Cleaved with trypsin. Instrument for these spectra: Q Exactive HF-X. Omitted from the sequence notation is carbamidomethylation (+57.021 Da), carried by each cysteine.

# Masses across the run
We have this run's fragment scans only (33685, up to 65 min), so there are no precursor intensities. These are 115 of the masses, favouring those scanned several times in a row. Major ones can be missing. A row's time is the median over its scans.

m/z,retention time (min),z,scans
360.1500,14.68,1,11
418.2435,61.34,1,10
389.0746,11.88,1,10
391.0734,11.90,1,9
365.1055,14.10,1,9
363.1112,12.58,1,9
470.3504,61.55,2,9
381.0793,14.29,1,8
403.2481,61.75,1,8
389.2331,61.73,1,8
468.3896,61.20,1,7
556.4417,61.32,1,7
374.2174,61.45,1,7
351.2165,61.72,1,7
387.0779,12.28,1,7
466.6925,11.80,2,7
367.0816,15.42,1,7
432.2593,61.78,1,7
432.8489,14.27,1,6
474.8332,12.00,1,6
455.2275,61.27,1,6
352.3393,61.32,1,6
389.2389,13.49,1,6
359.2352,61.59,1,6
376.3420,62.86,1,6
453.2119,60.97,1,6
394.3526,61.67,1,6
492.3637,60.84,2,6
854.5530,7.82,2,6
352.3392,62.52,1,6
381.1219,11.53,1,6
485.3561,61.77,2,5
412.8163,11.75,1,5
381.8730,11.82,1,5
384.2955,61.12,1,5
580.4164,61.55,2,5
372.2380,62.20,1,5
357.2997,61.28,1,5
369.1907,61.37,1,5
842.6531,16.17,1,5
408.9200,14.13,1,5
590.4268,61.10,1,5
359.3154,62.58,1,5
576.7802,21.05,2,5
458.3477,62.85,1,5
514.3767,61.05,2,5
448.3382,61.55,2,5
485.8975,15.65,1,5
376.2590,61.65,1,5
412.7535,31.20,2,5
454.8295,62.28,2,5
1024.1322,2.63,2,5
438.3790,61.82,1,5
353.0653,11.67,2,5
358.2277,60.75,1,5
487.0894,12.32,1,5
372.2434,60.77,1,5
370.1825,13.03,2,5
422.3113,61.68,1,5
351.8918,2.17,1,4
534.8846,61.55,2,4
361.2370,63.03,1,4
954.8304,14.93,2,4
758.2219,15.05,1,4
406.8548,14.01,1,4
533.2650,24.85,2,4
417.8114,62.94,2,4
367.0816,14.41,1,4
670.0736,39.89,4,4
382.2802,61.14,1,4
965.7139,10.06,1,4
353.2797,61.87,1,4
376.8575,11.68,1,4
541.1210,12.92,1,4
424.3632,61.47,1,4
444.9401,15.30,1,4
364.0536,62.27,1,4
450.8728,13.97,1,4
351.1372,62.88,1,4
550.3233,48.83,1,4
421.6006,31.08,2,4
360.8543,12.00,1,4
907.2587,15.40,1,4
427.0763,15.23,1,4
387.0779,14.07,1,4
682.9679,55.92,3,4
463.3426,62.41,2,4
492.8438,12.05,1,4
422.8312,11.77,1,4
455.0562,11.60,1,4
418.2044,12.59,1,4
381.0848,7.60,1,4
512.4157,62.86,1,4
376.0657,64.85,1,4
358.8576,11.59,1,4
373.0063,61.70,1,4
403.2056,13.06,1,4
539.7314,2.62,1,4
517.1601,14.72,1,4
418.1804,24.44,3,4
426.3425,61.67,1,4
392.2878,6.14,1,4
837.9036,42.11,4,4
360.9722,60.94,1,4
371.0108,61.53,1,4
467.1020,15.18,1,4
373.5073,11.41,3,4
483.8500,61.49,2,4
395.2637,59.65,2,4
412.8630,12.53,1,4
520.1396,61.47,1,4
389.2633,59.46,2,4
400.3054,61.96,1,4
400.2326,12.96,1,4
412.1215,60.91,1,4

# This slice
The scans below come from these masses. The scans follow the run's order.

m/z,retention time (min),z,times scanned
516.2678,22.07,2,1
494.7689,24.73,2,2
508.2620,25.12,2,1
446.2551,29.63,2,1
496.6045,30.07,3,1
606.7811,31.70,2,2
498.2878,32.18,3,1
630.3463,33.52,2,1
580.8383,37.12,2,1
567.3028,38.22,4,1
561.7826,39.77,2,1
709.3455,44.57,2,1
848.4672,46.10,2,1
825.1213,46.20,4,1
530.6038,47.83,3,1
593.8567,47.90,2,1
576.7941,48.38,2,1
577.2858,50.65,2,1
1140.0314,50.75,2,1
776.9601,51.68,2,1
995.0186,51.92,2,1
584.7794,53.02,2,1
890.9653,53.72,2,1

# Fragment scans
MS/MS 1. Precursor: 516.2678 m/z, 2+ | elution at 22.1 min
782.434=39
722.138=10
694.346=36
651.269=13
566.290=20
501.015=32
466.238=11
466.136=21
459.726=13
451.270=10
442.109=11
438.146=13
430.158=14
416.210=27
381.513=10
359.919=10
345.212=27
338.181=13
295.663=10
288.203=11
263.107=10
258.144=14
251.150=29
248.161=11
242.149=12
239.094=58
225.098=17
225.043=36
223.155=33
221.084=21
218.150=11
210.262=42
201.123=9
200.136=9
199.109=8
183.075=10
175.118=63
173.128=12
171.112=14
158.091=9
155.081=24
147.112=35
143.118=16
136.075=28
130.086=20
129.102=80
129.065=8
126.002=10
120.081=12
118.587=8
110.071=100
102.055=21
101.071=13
Fragment assignments: {"y1 +R": 175.118, "y3 +LY": 451.270, "y4 +D": 566.290, "y6 2+ +HQ": 416.210, "y7 2+ +S": 459.726, "b2 +LS": 201.123, "b3 +H": 338.181, "b4 +Q": 466.238, "b6 +DL": 694.346, "y1-NH3": 158.091, "a2": 173.128, "imm. Q": 101.071, "imm. H": 110.071, "imm. Y": 136.075}
ID: LSHQDLYR 0.99

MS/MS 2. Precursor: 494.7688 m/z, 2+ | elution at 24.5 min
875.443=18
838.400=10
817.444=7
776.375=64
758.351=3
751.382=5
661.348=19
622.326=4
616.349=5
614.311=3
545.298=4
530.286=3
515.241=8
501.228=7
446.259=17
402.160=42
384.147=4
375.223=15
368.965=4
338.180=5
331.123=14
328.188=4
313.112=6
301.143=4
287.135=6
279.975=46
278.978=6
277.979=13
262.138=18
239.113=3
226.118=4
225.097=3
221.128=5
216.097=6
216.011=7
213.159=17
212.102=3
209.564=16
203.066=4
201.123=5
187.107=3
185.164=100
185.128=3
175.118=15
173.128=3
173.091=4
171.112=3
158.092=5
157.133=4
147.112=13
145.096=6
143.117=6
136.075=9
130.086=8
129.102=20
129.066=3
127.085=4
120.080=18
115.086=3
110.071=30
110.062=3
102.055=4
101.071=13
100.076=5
Fragment assignments: {"y1 +K": 147.112, "y2 +D": 262.138, "y3 +I": 375.223, "y4 +A": 446.259, "y6 +SQ": 661.348, "y7 +D": 776.375, "y8 +V": 875.443, "b2 +LV": 213.159, "b3 +D": 328.188, "b6 +SQA": 614.311, "y1-H2O": 129.102, "y1-NH3": 130.086, "a2": 185.164, "int. AI-CO": 157.133, "int. AI": 185.128, "int. DS": 203.066, "int. SQ": 216.097, "int. SQA": 287.135, "int. DSQ-H2O": 313.112, "int. DSQ": 331.123, "int. DSQA": 402.160, "imm. Q": 101.071}
ID: LVDSQAIDK 0.99

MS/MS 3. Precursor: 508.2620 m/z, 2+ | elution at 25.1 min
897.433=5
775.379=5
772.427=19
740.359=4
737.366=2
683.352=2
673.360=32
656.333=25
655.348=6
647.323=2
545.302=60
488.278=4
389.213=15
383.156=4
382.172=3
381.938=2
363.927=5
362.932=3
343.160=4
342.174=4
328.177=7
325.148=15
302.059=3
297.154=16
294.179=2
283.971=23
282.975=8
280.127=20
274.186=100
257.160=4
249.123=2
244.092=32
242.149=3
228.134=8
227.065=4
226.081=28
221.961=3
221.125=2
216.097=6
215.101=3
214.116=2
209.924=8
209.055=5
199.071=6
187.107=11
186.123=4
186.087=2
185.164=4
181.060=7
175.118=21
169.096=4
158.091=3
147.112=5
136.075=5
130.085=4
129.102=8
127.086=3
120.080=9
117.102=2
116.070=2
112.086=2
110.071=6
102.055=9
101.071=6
Fragment assignments: {"y1 +R": 175.118, "y2 +V": 274.186, "y3 +D": 389.213, "y4 +V": 488.278, "y5 +G": 545.302, "y6 +Q": 673.360, "y7 +V": 772.427, "b2 +EN": 244.092, "b3 +V": 343.160, "y1-NH3": 158.091, "y2-NH3": 257.160, "y6-H2O": 655.348, "y6-NH3": 656.333, "y6-H2O 2+": 328.177, "b2-H2O": 226.081, "b2-NH3": 227.065, "b3-H2O": 325.148, "a1": 102.055, "a2": 216.097, "int. QG": 186.087, "int. NV-CO": 186.123, "int. VD-CO": 187.107, "int. NV": 214.116, "int. VD": 215.101, "int. VQ": 228.134, "int. NVQ": 342.174, "imm. Q": 101.071, "imm. R-NH3": 112.086}
ID: ENVQGVDVR 0.99

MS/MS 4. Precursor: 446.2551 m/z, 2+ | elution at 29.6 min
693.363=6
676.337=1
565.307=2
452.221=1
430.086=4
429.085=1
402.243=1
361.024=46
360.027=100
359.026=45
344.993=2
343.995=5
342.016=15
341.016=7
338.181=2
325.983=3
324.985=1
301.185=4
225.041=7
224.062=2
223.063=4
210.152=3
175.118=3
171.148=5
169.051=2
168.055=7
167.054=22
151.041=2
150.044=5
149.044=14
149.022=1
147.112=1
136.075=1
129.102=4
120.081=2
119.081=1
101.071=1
Fragment assignments: {"y1 +R": 175.118, "y2 +Y": 338.181, "y3 +N": 452.221, "y4 +L": 565.307, "y5 +Q": 693.363, "y5-NH3": 676.337, "a2": 171.148, "imm. Q": 101.071, "imm. Y": 136.075}
ID: VVQLNYR 0.90

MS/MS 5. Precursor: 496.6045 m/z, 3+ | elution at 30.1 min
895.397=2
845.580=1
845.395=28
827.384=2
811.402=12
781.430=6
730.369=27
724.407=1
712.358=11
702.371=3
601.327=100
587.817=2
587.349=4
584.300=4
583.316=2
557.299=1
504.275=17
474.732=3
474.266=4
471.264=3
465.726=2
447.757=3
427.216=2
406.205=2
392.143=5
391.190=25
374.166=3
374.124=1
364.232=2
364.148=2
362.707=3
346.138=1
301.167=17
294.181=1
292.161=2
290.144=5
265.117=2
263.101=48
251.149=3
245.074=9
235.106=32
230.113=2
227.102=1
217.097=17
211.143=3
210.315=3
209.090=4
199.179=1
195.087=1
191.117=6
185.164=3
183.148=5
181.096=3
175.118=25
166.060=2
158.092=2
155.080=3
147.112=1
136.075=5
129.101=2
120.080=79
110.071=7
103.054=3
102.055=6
Fragment assignments: {"y1 +R": 175.118, "y4 +AQP": 471.264, "y7 +PQD": 811.402, "y7 2+": 406.205, "y8 2+ +H": 474.732, "y10 2+ +LI": 587.817, "y1-NH3": 158.092, "y8-H2O 2+": 465.726, "a1": 102.055, "imm. H": 110.071}
ID: EAILIHPQDAQPR 0.90

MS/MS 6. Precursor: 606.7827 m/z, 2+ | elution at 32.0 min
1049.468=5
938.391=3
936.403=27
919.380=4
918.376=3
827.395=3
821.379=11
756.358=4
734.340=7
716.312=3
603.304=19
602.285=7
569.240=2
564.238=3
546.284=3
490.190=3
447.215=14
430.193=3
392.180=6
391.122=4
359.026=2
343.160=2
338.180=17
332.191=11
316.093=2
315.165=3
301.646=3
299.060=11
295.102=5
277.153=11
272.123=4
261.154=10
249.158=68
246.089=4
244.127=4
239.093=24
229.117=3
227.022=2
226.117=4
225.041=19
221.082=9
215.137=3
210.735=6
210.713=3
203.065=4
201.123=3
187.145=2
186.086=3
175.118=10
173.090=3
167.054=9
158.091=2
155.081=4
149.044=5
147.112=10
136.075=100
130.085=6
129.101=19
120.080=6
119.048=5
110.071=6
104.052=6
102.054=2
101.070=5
Fragment assignments: {"y1 +K": 147.112, "y2 +N": 261.154, "y3 +A": 332.191, "y4 +D": 447.215, "y5 +V": 546.284, "y6 +G": 603.304, "y7 +M": 734.340, "y8 +S": 821.379, "y9 +D": 936.403, "b2 +YL": 277.153, "b3 +D": 392.180, "y1-H2O": 129.101, "y1-NH3": 130.085, "y2-NH3": 244.127, "y3-NH3": 315.165, "y4-NH3": 430.193, "y9-NH3": 919.380, "a2": 249.158, "int. AN-CO": 158.091, "int. AN": 186.086, "int. LD-CO": 201.123, "int. DS": 203.065, "int. LD": 229.117, "int. GVD": 272.123, "int. GVDA": 343.160, "imm. M": 104.052, "imm. Y": 136.075}
ID: YLDSMGVDANK 0.99

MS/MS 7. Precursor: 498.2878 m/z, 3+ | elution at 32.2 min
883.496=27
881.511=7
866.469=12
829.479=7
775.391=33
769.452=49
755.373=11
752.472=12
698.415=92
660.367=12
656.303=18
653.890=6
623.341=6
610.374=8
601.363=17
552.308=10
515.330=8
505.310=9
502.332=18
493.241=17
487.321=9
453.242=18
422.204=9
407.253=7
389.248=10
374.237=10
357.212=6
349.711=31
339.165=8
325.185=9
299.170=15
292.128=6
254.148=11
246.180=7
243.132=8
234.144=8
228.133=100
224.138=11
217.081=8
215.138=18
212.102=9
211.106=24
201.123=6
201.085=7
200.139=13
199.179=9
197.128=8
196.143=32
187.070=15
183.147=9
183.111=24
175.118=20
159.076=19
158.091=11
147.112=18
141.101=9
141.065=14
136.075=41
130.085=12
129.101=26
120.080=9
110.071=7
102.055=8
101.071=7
Fragment assignments: {"y1 +R": 175.118, "y3 +LT": 389.248, "y4 +L": 502.332, "y6 +HL": 752.472, "y7 +E": 881.511, "y8 2+ +K": 505.310, "y10 2+ +PI": 610.374, "y10 3+": 407.253, "y11 2+ +S": 653.890, "b2 +GE": 187.070, "y1-NH3": 158.091, "a2": 159.076, "imm. E": 102.055, "imm. H": 110.071}
ID: GESPIKEHLLLTR 0.99
Another precursor seems to contribute: LNAPNLQVK (2+, m/z 498.80): y1 147.112, b2 228.133, y2 246.180, b3 299.170, y3 374.237, y4 487.321, y5 601.363, y6 698.415, y7 769.452, y8 883.496

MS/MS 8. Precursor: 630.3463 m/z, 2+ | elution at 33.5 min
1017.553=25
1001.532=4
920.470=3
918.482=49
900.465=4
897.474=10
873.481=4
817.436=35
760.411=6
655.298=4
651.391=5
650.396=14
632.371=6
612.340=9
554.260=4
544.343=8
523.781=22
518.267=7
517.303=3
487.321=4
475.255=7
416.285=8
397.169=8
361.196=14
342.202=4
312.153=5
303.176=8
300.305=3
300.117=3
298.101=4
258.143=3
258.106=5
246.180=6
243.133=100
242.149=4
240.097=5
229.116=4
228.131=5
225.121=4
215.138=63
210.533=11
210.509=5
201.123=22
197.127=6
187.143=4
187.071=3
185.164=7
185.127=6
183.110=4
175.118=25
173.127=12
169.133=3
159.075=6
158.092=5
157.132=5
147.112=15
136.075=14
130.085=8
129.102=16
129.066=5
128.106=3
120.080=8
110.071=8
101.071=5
Fragment assignments: {"y1 +K": 147.112, "y2 +V": 246.180, "y4 +GL": 416.285, "y5 +A": 487.321, "y6 +G": 544.343, "y8 +ES": 760.411, "y9 +G": 817.436, "y10 +T": 918.482, "y11 +V": 1017.553, "b2 +LE": 243.133, "b3 +V": 342.202, "y1-H2O": 129.102, "y1-NH3": 130.085, "b2-H2O": 225.121, "a2": 215.138, "int. GA-CO": 101.071, "int. GA": 129.066, "int. TG": 159.075, "int. VT-CO": 173.127, "int. VT-H2O": 183.110, "int. GE": 187.071, "int. VT": 201.123, "int. EV": 229.116, "int. AGL": 242.149, "int. VTG": 258.143}
ID: LEVTGESGAGLVK 0.99

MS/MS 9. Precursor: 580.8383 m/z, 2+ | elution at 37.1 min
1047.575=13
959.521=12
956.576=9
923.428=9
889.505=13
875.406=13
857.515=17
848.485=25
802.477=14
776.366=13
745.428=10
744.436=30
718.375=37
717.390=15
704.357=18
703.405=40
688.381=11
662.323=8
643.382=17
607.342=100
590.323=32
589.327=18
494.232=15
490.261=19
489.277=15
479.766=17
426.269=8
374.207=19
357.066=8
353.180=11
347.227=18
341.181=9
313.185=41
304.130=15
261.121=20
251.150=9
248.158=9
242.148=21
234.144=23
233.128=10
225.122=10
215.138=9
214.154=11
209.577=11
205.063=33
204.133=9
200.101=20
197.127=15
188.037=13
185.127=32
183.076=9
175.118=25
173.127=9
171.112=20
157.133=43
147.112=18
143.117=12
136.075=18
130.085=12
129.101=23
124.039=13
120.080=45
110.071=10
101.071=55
Fragment assignments: {"y1 +K": 147.112, "y2 +S": 234.144, "y3 +L": 347.227, "y5 +PY": 607.342, "y7 +LQ": 848.485, "y9 +AQ": 1047.575, "b2 +LA": 185.127, "b3 +Q": 313.185, "b4 +L": 426.269, "y1-H2O": 129.101, "y1-NH3": 130.085, "y5-H2O": 589.327, "y6-H2O": 717.390, "y6-NH3": 718.375, "y8-NH3": 959.521, "y8-H2O 2+": 479.766, "a2": 157.133, "int. PYL": 374.207, "imm. Q": 101.071, "imm. Y": 136.075}
ID: LAQLQPYLSK 0.99

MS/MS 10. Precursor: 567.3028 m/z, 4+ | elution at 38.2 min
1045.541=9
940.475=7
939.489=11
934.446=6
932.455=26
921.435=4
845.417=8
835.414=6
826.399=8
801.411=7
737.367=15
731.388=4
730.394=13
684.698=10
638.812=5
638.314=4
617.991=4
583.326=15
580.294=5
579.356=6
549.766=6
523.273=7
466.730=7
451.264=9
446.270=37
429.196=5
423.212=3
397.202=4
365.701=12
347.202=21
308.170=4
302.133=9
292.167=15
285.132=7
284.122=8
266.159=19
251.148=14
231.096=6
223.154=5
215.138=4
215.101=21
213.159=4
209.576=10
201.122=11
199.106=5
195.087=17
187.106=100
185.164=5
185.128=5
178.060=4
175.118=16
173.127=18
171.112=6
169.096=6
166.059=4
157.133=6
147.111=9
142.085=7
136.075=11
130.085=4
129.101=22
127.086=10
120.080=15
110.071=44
Fragment assignments: {"y1 +R": 175.118, "y3 +AT": 347.202, "y4 +V": 446.270, "y5 +H": 583.326, "y5 2+": 292.167, "y6 +F": 730.394, "y6 2+": 365.701, "y7 +D": 845.417, "y7 2+": 423.212, "y8 +S": 932.455, "y8 2+": 466.730, "y9 +I": 1045.541, "y9 2+": 523.273, "y11 2+ +TQ[Deamidated]": 638.314, "y13 2+ +PT": 737.367, "y14 2+ +K": 801.411, "y15 3+ +H": 580.294, "y16 3+ +L": 617.991, "y18 3+ +SL": 684.698, "b2 +DV": 215.101, "b3 +S": 302.133, "b3-H2O": 284.122, "b4-H2O": 397.202, "a2": 187.106, "int. VA": 171.112, "int. SL-CO": 173.127, "int. PT": 199.106, "int. SL": 201.122, "int. LH-CO": 223.154, "int. TQ[Deamidated]": 231.096, "int. LH": 251.148, "int. HK": 266.159, "int. FH": 285.132, "int. HVA": 308.170, "int. PTTQ[Deamidated]": 429.196, "int. SLLH": 451.264, "imm. H": 110.071, "imm. F": 120.080, "y11 2+ iso1": 638.812}
ID: DVSLLHKPTTQ[Deamidated]ISDFHVATR 0.95

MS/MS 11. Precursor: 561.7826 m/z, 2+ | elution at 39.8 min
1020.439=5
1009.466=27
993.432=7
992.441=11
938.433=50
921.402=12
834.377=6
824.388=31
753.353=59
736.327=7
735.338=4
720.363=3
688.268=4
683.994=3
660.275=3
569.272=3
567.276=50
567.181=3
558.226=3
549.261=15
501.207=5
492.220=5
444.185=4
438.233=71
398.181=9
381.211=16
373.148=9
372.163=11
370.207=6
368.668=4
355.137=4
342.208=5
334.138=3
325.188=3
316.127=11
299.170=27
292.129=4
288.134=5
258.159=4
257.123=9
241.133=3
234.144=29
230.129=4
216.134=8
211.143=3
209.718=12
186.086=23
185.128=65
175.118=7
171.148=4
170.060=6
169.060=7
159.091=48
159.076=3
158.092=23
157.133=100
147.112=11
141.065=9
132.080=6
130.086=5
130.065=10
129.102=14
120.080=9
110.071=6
Fragment assignments: {"y1 +K": 147.112, "y2 +S": 234.144, "y3 +F": 381.211, "y4 +G": 438.233, "y5 +E": 567.276, "y6 +W": 753.353, "y7 +A": 824.388, "y8 +N": 938.433, "y9 +A": 1009.466, "b2 +LA": 185.128, "b3 +N": 299.170, "b4 +A": 370.207, "y1-H2O": 129.102, "y1-NH3": 130.086, "y2-H2O": 216.134, "y5-H2O": 549.261, "y6-H2O": 735.338, "y6-NH3": 736.327, "y6-NH3 2+": 368.668, "y8-NH3": 921.402, "y9-NH3": 992.441, "a2": 157.133, "int. AN-CO": 158.092, "int. AN": 186.086, "int. ANA": 257.123, "int. WE-CO": 288.134, "int. GFS": 292.129, "int. WE": 316.127, "int. EGF": 334.138, "int. WEG-H2O": 355.137, "int. NAW": 372.163, "int. WEG": 373.148, "int. AWEG": 444.185, "int. NAWE": 501.207, "imm. F": 120.080, "imm. W": 159.091}
ID: LANAWEGFSK 0.99

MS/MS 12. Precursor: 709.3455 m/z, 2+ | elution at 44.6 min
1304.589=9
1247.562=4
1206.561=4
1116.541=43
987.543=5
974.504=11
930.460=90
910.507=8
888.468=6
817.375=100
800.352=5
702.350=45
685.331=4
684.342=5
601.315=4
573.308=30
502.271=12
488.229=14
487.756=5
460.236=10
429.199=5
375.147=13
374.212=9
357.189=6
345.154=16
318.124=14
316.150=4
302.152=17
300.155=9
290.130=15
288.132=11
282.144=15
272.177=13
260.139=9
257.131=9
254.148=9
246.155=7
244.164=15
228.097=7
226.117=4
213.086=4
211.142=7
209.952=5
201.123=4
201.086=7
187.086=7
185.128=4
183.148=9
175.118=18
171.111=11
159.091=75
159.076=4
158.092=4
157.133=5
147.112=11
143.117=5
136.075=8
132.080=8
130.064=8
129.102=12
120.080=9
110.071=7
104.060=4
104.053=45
Fragment assignments: {"y1 +R": 175.118, "y2 +A": 246.155, "y3 +Q": 374.212, "y4 +Q": 502.271, "y5 +A": 573.308, "y6 +E": 702.350, "y7 +D": 817.375, "y8 +L": 930.460, "y9 +W": 1116.541, "y11 +GM": 1304.589, "b2 +LG": 171.111, "b3 +M": 302.152, "b4 +W": 488.229, "b5 +L": 601.315, "y1-NH3": 158.092, "y3-NH3": 357.189, "y6-H2O": 684.342, "y6-NH3": 685.331, "y7-NH3": 800.352, "a2": 143.117, "a4": 460.236, "int. EA": 201.086, "int. MW-CO": 290.130, "int. MW": 318.124, "int. GMW": 375.147, "int. LDEA": 429.199, "imm. M": 104.053, "imm. W": 159.091}
ID: LGMWLDEAQQAR 0.99

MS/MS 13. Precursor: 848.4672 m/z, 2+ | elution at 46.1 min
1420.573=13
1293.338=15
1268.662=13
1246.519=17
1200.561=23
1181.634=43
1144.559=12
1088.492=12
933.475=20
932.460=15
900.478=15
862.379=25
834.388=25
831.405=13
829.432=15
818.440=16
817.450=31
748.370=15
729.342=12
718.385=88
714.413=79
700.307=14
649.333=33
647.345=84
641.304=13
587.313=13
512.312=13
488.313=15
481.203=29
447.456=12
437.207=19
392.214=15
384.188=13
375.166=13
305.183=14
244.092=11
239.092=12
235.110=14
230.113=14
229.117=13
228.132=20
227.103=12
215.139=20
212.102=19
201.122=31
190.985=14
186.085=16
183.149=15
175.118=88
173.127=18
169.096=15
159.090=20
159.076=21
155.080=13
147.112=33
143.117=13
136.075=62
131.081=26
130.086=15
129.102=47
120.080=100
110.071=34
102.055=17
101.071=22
Fragment assignments: {"y1 +R": 175.118, "y4 +LIS": 488.313, "y6 +PE": 714.413, "y7 +D": 829.432, "y8 +A": 900.478, "y11 +PAL": 1181.634, "y12 +S": 1268.662, "b2 +IS": 201.122, "a2": 173.127, "imm. E": 102.055}
ID: ISINSPALADPELISR 0.99

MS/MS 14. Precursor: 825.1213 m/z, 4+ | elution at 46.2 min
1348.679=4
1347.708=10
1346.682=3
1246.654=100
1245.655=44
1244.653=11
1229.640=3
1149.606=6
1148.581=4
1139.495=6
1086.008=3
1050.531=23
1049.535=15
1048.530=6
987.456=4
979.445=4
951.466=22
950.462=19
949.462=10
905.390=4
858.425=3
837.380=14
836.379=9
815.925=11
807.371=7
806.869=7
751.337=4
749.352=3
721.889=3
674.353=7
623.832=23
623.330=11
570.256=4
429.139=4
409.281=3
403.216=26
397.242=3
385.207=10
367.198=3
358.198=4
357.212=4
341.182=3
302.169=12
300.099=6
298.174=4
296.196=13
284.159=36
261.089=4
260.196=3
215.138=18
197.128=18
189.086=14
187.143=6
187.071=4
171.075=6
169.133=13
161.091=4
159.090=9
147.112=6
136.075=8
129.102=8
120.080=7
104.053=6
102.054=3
Fragment assignments: {"y1 +K": 147.112, "y7": 905.390, "y9 +PH": 1139.495, "y9 2+": 570.256, "y14 2+": 806.869, "b2 +EG": 187.071, "y1-H2O": 129.102, "b3-H2O": 300.099, "b4-H2O": 429.139, "a1": 102.054, "imm. M": 104.053, "imm. F": 120.080, "imm. Y": 136.075, "imm. W": 159.090, "y14 2+ iso1": 807.371}
ID: EGMEYAWFNNVESKPGVGYPHAWEDQEK 0.60

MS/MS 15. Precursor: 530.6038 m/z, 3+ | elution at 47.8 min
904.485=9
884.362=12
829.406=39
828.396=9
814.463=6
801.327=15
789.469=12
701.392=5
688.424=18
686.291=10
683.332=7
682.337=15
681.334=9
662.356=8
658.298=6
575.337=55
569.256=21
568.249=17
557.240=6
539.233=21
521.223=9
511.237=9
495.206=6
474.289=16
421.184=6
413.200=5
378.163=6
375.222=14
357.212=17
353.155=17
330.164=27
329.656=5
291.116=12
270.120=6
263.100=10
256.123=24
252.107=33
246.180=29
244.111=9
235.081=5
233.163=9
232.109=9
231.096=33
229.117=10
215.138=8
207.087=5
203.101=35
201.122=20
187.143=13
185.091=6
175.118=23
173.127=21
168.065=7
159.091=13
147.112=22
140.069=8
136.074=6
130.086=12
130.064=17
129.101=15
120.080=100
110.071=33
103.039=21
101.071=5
Fragment assignments: {"y1 +K": 147.112, "y2 +V": 246.180, "y3 +E": 375.222, "y4 +V": 474.289, "y5 +T": 575.337, "y6 +L": 688.424, "y7 +T": 789.469, "y8 +D": 904.485, "b2 +HN": 252.107, "b3 +T": 353.155, "b4 +W": 539.233, "b4 2+": 270.120, "b6 +FD": 801.327, "y1-H2O": 129.101, "y1-NH3": 130.086, "y3-H2O": 357.212, "b2-NH3": 235.081, "b4-H2O": 521.223, "b7-H2O": 884.362, "a4": 511.237, "int. TV-CO": 173.127, "int. TL-CO": 187.143, "int. TV": 201.122, "int. TL": 215.138, "int. VE": 229.117, "int. FD": 263.100, "int. DTL": 330.164, "imm. H": 110.071, "imm. F": 120.080, "imm. W": 159.091}
ID: HNTWFDTLTVEVK 0.99
Another precursor seems to contribute: TEFLFMDR (2+, m/z 529.75): y1 175.118, b2 231.096, b3 378.163, y3 421.184, y4 568.249, y5 681.334, y6 828.396

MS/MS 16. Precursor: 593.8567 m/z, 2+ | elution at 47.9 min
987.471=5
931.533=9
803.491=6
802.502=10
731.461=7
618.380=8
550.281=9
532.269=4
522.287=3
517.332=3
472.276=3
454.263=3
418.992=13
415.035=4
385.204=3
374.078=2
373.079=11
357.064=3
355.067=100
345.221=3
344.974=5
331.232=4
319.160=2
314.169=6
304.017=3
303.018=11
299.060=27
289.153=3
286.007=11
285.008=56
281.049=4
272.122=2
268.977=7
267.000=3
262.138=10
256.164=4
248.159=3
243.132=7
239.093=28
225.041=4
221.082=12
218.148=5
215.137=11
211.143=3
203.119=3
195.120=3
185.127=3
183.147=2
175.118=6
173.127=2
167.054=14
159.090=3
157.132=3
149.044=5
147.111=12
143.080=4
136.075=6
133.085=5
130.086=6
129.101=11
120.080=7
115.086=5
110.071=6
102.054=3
Fragment assignments: {"y1 +K": 147.111, "y2 +A": 218.148, "y3 +L": 331.232, "y5 +SV": 517.332, "y6 +T": 618.380, "y7 +L": 731.461, "y8 +A": 802.502, "y9 +E": 931.533, "b2 +AA": 143.080, "b3 +I": 256.164, "b4 +E": 385.204, "y1-H2O": 129.101, "y1-NH3": 130.086, "a2": 115.086, "imm. E": 102.054}
ID: AAIEALTSVLAK 0.90

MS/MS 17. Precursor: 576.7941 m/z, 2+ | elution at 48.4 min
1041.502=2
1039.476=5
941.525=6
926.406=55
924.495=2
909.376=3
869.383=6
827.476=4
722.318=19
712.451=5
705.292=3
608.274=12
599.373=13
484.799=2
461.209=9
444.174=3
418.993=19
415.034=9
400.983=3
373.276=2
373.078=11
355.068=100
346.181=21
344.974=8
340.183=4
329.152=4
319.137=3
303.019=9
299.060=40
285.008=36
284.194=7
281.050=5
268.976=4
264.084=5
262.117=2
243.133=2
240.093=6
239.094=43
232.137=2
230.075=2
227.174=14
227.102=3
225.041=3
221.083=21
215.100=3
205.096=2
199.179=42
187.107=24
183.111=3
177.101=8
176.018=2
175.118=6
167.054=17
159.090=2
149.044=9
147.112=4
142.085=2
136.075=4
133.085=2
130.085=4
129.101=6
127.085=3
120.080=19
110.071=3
Fragment assignments: {"y1 +R": 175.118, "y2 +G": 232.137, "y3 +N": 346.181, "y4 +D": 461.209, "y5 +F": 608.274, "y6 +N": 722.318, "y7 +F": 869.383, "y8 +G": 926.406, "b2 +LL": 227.174, "b3 +G": 284.194, "y3-NH3": 329.152, "y6-NH3": 705.292, "y8-NH3": 909.376, "a2": 199.179, "int. GFN": 319.137, "imm. F": 120.080}
ID: LLGFNFDNGR 0.99

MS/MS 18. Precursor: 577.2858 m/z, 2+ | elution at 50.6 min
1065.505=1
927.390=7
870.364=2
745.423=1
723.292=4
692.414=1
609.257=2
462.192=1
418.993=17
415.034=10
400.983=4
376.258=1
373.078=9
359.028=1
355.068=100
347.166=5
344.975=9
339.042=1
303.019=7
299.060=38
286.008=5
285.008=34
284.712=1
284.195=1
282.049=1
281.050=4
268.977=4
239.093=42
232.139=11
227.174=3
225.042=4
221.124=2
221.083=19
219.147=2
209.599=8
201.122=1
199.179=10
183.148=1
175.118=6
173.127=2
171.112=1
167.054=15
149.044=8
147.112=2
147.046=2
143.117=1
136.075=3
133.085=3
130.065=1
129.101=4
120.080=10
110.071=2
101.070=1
Relative to scan 17, the neutral mass is about 0.98 Da heavier. Recurring here: that scan's b2, b3, y1 and y2. Shifted by that mass: scan 17's y3 to 347.166, y4 to 462.192, y5 to 609.257, y7 to 870.364, y8 to 927.390.
Fragment assignments: {"y1 +R": 175.118, "y2 +G": 232.139, "y3 +N[Deamidated]": 347.166, "y4 +D": 462.192, "y5 +F": 609.257, "y7 +FN": 870.364, "y8 +G": 927.390, "b2 +LL": 227.174, "b3 +G": 284.195, "a2": 199.179, "imm. F": 120.080}
ID: LLGFNFDN[Deamidated]GR 0.90

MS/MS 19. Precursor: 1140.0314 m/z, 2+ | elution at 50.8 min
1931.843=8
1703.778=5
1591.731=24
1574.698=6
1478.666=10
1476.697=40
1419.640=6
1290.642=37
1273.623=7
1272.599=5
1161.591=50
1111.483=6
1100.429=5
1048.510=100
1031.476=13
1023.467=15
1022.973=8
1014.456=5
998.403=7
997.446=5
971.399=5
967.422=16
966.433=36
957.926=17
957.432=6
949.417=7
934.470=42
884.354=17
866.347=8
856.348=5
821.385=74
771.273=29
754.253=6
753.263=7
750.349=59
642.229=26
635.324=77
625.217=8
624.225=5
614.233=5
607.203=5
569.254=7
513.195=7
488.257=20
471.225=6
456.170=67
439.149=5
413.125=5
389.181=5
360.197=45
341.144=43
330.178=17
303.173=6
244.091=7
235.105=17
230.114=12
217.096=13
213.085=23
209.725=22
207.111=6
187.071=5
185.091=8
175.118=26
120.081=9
Fragment assignments: {"y1 +R": 175.118, "y2 +Q": 303.173, "y3 +G": 360.197, "y4 +Q": 488.257, "y5 +F": 635.324, "y6 +D": 750.349, "y7 +A": 821.385, "y8 +L": 934.470, "y9 +N": 1048.510, "y10 +I": 1161.591, "y11 +E": 1290.642, "y13 +GE": 1476.697, "y14 +D": 1591.731, "y17 +PDQ": 1931.843, "y17 2+": 966.433, "y18 2+ +L": 1022.973, "b2 +FS": 235.105, "y4-NH3": 471.225, "y9-NH3": 1031.476, "y11-NH3": 1273.623, "y14-NH3": 1574.698, "y17-H2O 2+": 957.432, "y17-NH3 2+": 957.926, "y18-NH3 2+": 1014.456, "b2-H2O": 217.096, "b3-H2O": 330.178, "b9-H2O": 971.399, "b10-H2O": 1100.429, "a2": 207.111, "int. PD-CO": 185.091, "int. GE": 187.071, "int. PD": 213.085, "int. DQ": 244.091, "int. PDQ": 341.144, "int. PDQD": 456.170, "int. PDQDG": 513.195, "int. PDQDGE": 642.229, "imm. F": 120.081, "y18 2+ iso1": 1023.467}
ID: FSLPDQDGEEINLADFQGQR 0.99

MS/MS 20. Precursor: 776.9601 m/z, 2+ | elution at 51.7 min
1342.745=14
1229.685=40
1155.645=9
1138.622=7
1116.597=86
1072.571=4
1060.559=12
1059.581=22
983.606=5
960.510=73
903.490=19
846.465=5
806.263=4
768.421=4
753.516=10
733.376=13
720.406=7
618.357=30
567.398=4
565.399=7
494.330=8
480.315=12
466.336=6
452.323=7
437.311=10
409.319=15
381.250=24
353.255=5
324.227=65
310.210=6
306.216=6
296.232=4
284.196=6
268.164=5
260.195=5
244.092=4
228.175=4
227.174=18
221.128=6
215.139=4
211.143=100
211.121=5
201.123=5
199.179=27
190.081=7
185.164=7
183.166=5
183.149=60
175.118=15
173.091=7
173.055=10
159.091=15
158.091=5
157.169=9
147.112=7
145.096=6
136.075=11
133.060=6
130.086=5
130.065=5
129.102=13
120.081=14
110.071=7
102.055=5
Fragment assignments: {"y1 +R": 175.118, "y6": 618.357, "y7 +D": 733.376, "y8 +I": 846.465, "y9 +G": 903.490, "y10 +G": 960.510, "y11 +V": 1059.581, "y12 +G": 1116.597, "y13 +I": 1229.685, "y14 +I": 1342.745, "y15 2+ +P": 720.406, "b2 +LP": 211.143, "b3 +I": 324.227, "b4 +I": 437.311, "b5 +G": 494.330, "y1-NH3": 158.091, "b3-H2O": 306.216, "a2": 183.149, "a3": 296.232, "a4": 409.319, "a5": 466.336, "int. TA-CO": 145.096, "int. TA": 173.091, "int. II-CO": 199.179, "int. SL": 201.123, "int. LT": 215.139, "int. II": 227.174, "int. IIG": 284.196, "int. PIIG": 381.250, "int. PIIGV": 480.315}
ID: LPIIGVGGIDSLTAAR 0.99

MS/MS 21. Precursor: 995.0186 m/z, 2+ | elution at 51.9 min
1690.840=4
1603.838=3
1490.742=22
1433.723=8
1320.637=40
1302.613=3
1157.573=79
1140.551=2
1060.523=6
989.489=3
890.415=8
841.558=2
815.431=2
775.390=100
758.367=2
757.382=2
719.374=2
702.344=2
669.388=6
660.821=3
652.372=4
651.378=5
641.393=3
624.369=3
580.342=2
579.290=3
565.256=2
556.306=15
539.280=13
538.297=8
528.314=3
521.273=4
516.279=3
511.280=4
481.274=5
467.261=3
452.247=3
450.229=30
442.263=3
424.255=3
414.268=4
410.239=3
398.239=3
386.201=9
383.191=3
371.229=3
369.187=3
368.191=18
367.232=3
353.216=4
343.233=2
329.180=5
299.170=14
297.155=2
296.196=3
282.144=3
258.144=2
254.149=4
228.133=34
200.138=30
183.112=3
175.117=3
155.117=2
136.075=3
Fragment assignments: {"y1 +R": 175.117, "y4 +STS": 450.229, "y5 +D": 565.256, "y7 +PL": 775.390, "y8 +D": 890.415, "y9 +V": 989.489, "y10 +A": 1060.523, "y11 +P": 1157.573, "y11 2+": 579.290, "y12 +Y": 1320.637, "y12 2+": 660.821, "y13 +I": 1433.723, "y14 +G": 1490.742, "b2 +NI": 228.133, "b3 +A": 299.170, "b4 +S": 386.201, "b6 +LG": 556.306, "b7 +I": 669.388, "y7-H2O": 757.382, "y7-NH3": 758.367, "y11-NH3": 1140.551, "b3-NH3": 282.144, "b4-H2O": 368.191, "b5-H2O": 481.274, "b6-H2O": 538.297, "b6-NH3": 539.280, "b7-H2O": 651.378, "b8-NH3": 815.431, "a2": 200.138, "a6": 528.314, "a7": 641.393, "int. SLG": 258.144, "int. ASLG": 329.180, "int. SLGI": 371.229, "int. PAVD": 383.191, "imm. Y": 136.075}
ID: NIASLGIYPAVDPLDSTSR 0.99

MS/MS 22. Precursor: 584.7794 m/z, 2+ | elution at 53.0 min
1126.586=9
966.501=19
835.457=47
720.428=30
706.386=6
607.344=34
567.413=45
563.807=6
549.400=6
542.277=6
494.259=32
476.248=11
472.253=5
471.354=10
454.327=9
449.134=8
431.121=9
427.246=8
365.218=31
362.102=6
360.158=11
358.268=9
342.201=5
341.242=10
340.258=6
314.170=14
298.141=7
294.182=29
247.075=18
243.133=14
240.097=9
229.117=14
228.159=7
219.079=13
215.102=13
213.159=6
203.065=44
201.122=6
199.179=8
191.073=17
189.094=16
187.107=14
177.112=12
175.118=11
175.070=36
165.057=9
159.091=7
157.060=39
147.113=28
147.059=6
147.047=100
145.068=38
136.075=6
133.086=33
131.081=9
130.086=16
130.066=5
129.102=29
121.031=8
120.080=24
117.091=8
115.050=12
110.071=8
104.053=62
Fragment assignments: {"y1 +K": 147.113, "y2 +F": 294.182, "y3 +A": 365.218, "y4 +E": 494.259, "y5 +L": 607.344, "y6 +L": 720.428, "y7 +D": 835.457, "y8 +M": 966.501, "b2 +SD": 203.065, "b4 +MD": 449.134, "y1-H2O": 129.102, "y1-NH3": 130.086, "y4-H2O": 476.248, "b4-H2O": 431.121, "a2": 175.070, "int. DL-CO": 201.122, "int. DM-CO": 219.079, "int. DL": 229.117, "int. LE": 243.133, "int. DM": 247.075, "int. LEA": 314.170, "int. DLL": 342.201, "int. MDL": 360.158, "int. DMD": 362.102, "imm. M": 104.053, "imm. F": 120.080}
ID: SDMDLLEAFK 0.99

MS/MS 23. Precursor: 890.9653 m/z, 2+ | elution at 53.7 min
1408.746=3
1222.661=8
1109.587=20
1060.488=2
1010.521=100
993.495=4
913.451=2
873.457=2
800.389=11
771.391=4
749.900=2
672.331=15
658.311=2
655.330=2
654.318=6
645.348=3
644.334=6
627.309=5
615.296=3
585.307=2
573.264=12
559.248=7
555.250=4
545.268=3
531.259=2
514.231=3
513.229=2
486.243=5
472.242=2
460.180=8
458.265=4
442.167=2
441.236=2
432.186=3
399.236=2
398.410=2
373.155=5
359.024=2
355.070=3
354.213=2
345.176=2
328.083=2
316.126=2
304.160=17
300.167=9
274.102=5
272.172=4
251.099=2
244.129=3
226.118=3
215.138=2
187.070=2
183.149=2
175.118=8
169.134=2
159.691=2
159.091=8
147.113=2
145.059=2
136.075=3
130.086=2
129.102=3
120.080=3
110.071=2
Fragment assignments: {"y1 +R": 175.118, "y2 +E": 304.160, "y7": 800.389, "y9 +PL": 1010.521, "y10 +V": 1109.587, "y11 +L": 1222.661, "y12 +W": 1408.746, "b3 +VSG": 244.129, "b5 +EW": 559.248, "b6 +L": 672.331, "y9-NH3": 993.495, "b3-H2O": 226.118, "b6-H2O": 654.318, "a6": 644.334, "int. SG": 145.059, "int. GE": 187.070, "int. WL-CO": 272.172, "int. SGE": 274.102, "int. WL": 300.167, "int. EW": 316.126, "int. WLV": 399.236, "int. SGEW": 460.180, "imm. W": 159.091}
ID: VSGEWLVPLPNGLDER 0.99

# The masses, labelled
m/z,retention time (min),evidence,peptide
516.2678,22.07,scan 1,LSHQDLYR
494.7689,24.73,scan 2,LVDSQAIDK
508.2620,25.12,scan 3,ENVQGVDVR
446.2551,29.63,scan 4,VVQLNYR
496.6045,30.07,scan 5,EAILIHPQDAQPR
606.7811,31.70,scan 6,YLDSMGVDANK
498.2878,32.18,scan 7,GESPIKEHLLLTR
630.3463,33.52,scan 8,LEVTGESGAGLVK
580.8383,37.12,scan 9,LAQLQPYLSK
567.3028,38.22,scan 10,DVSLLHKPTTQ[Deamidated]ISDFHVATR
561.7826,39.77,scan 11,LANAWEGFSK
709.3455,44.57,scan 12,LGMWLDEAQQAR
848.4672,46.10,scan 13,ISINSPALADPELISR
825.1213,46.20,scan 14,EGMEYAWFNNVESKPGVGYPHAWEDQEK (uncertain)
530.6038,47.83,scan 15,HNTWFDTLTVEVK
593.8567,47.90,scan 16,AAIEALTSVLAK
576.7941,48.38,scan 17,LLGFNFDNGR
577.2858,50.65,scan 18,LLGFNFDN[Deamidated]GR
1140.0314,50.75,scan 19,FSLPDQDGEEINLADFQGQR
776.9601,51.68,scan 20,LPIIGVGGIDSLTAAR
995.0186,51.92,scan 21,NIASLGIYPAVDPLDSTSR
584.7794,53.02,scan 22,SDMDLLEAFK
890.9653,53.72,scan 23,VSGEWLVPLPNGLDER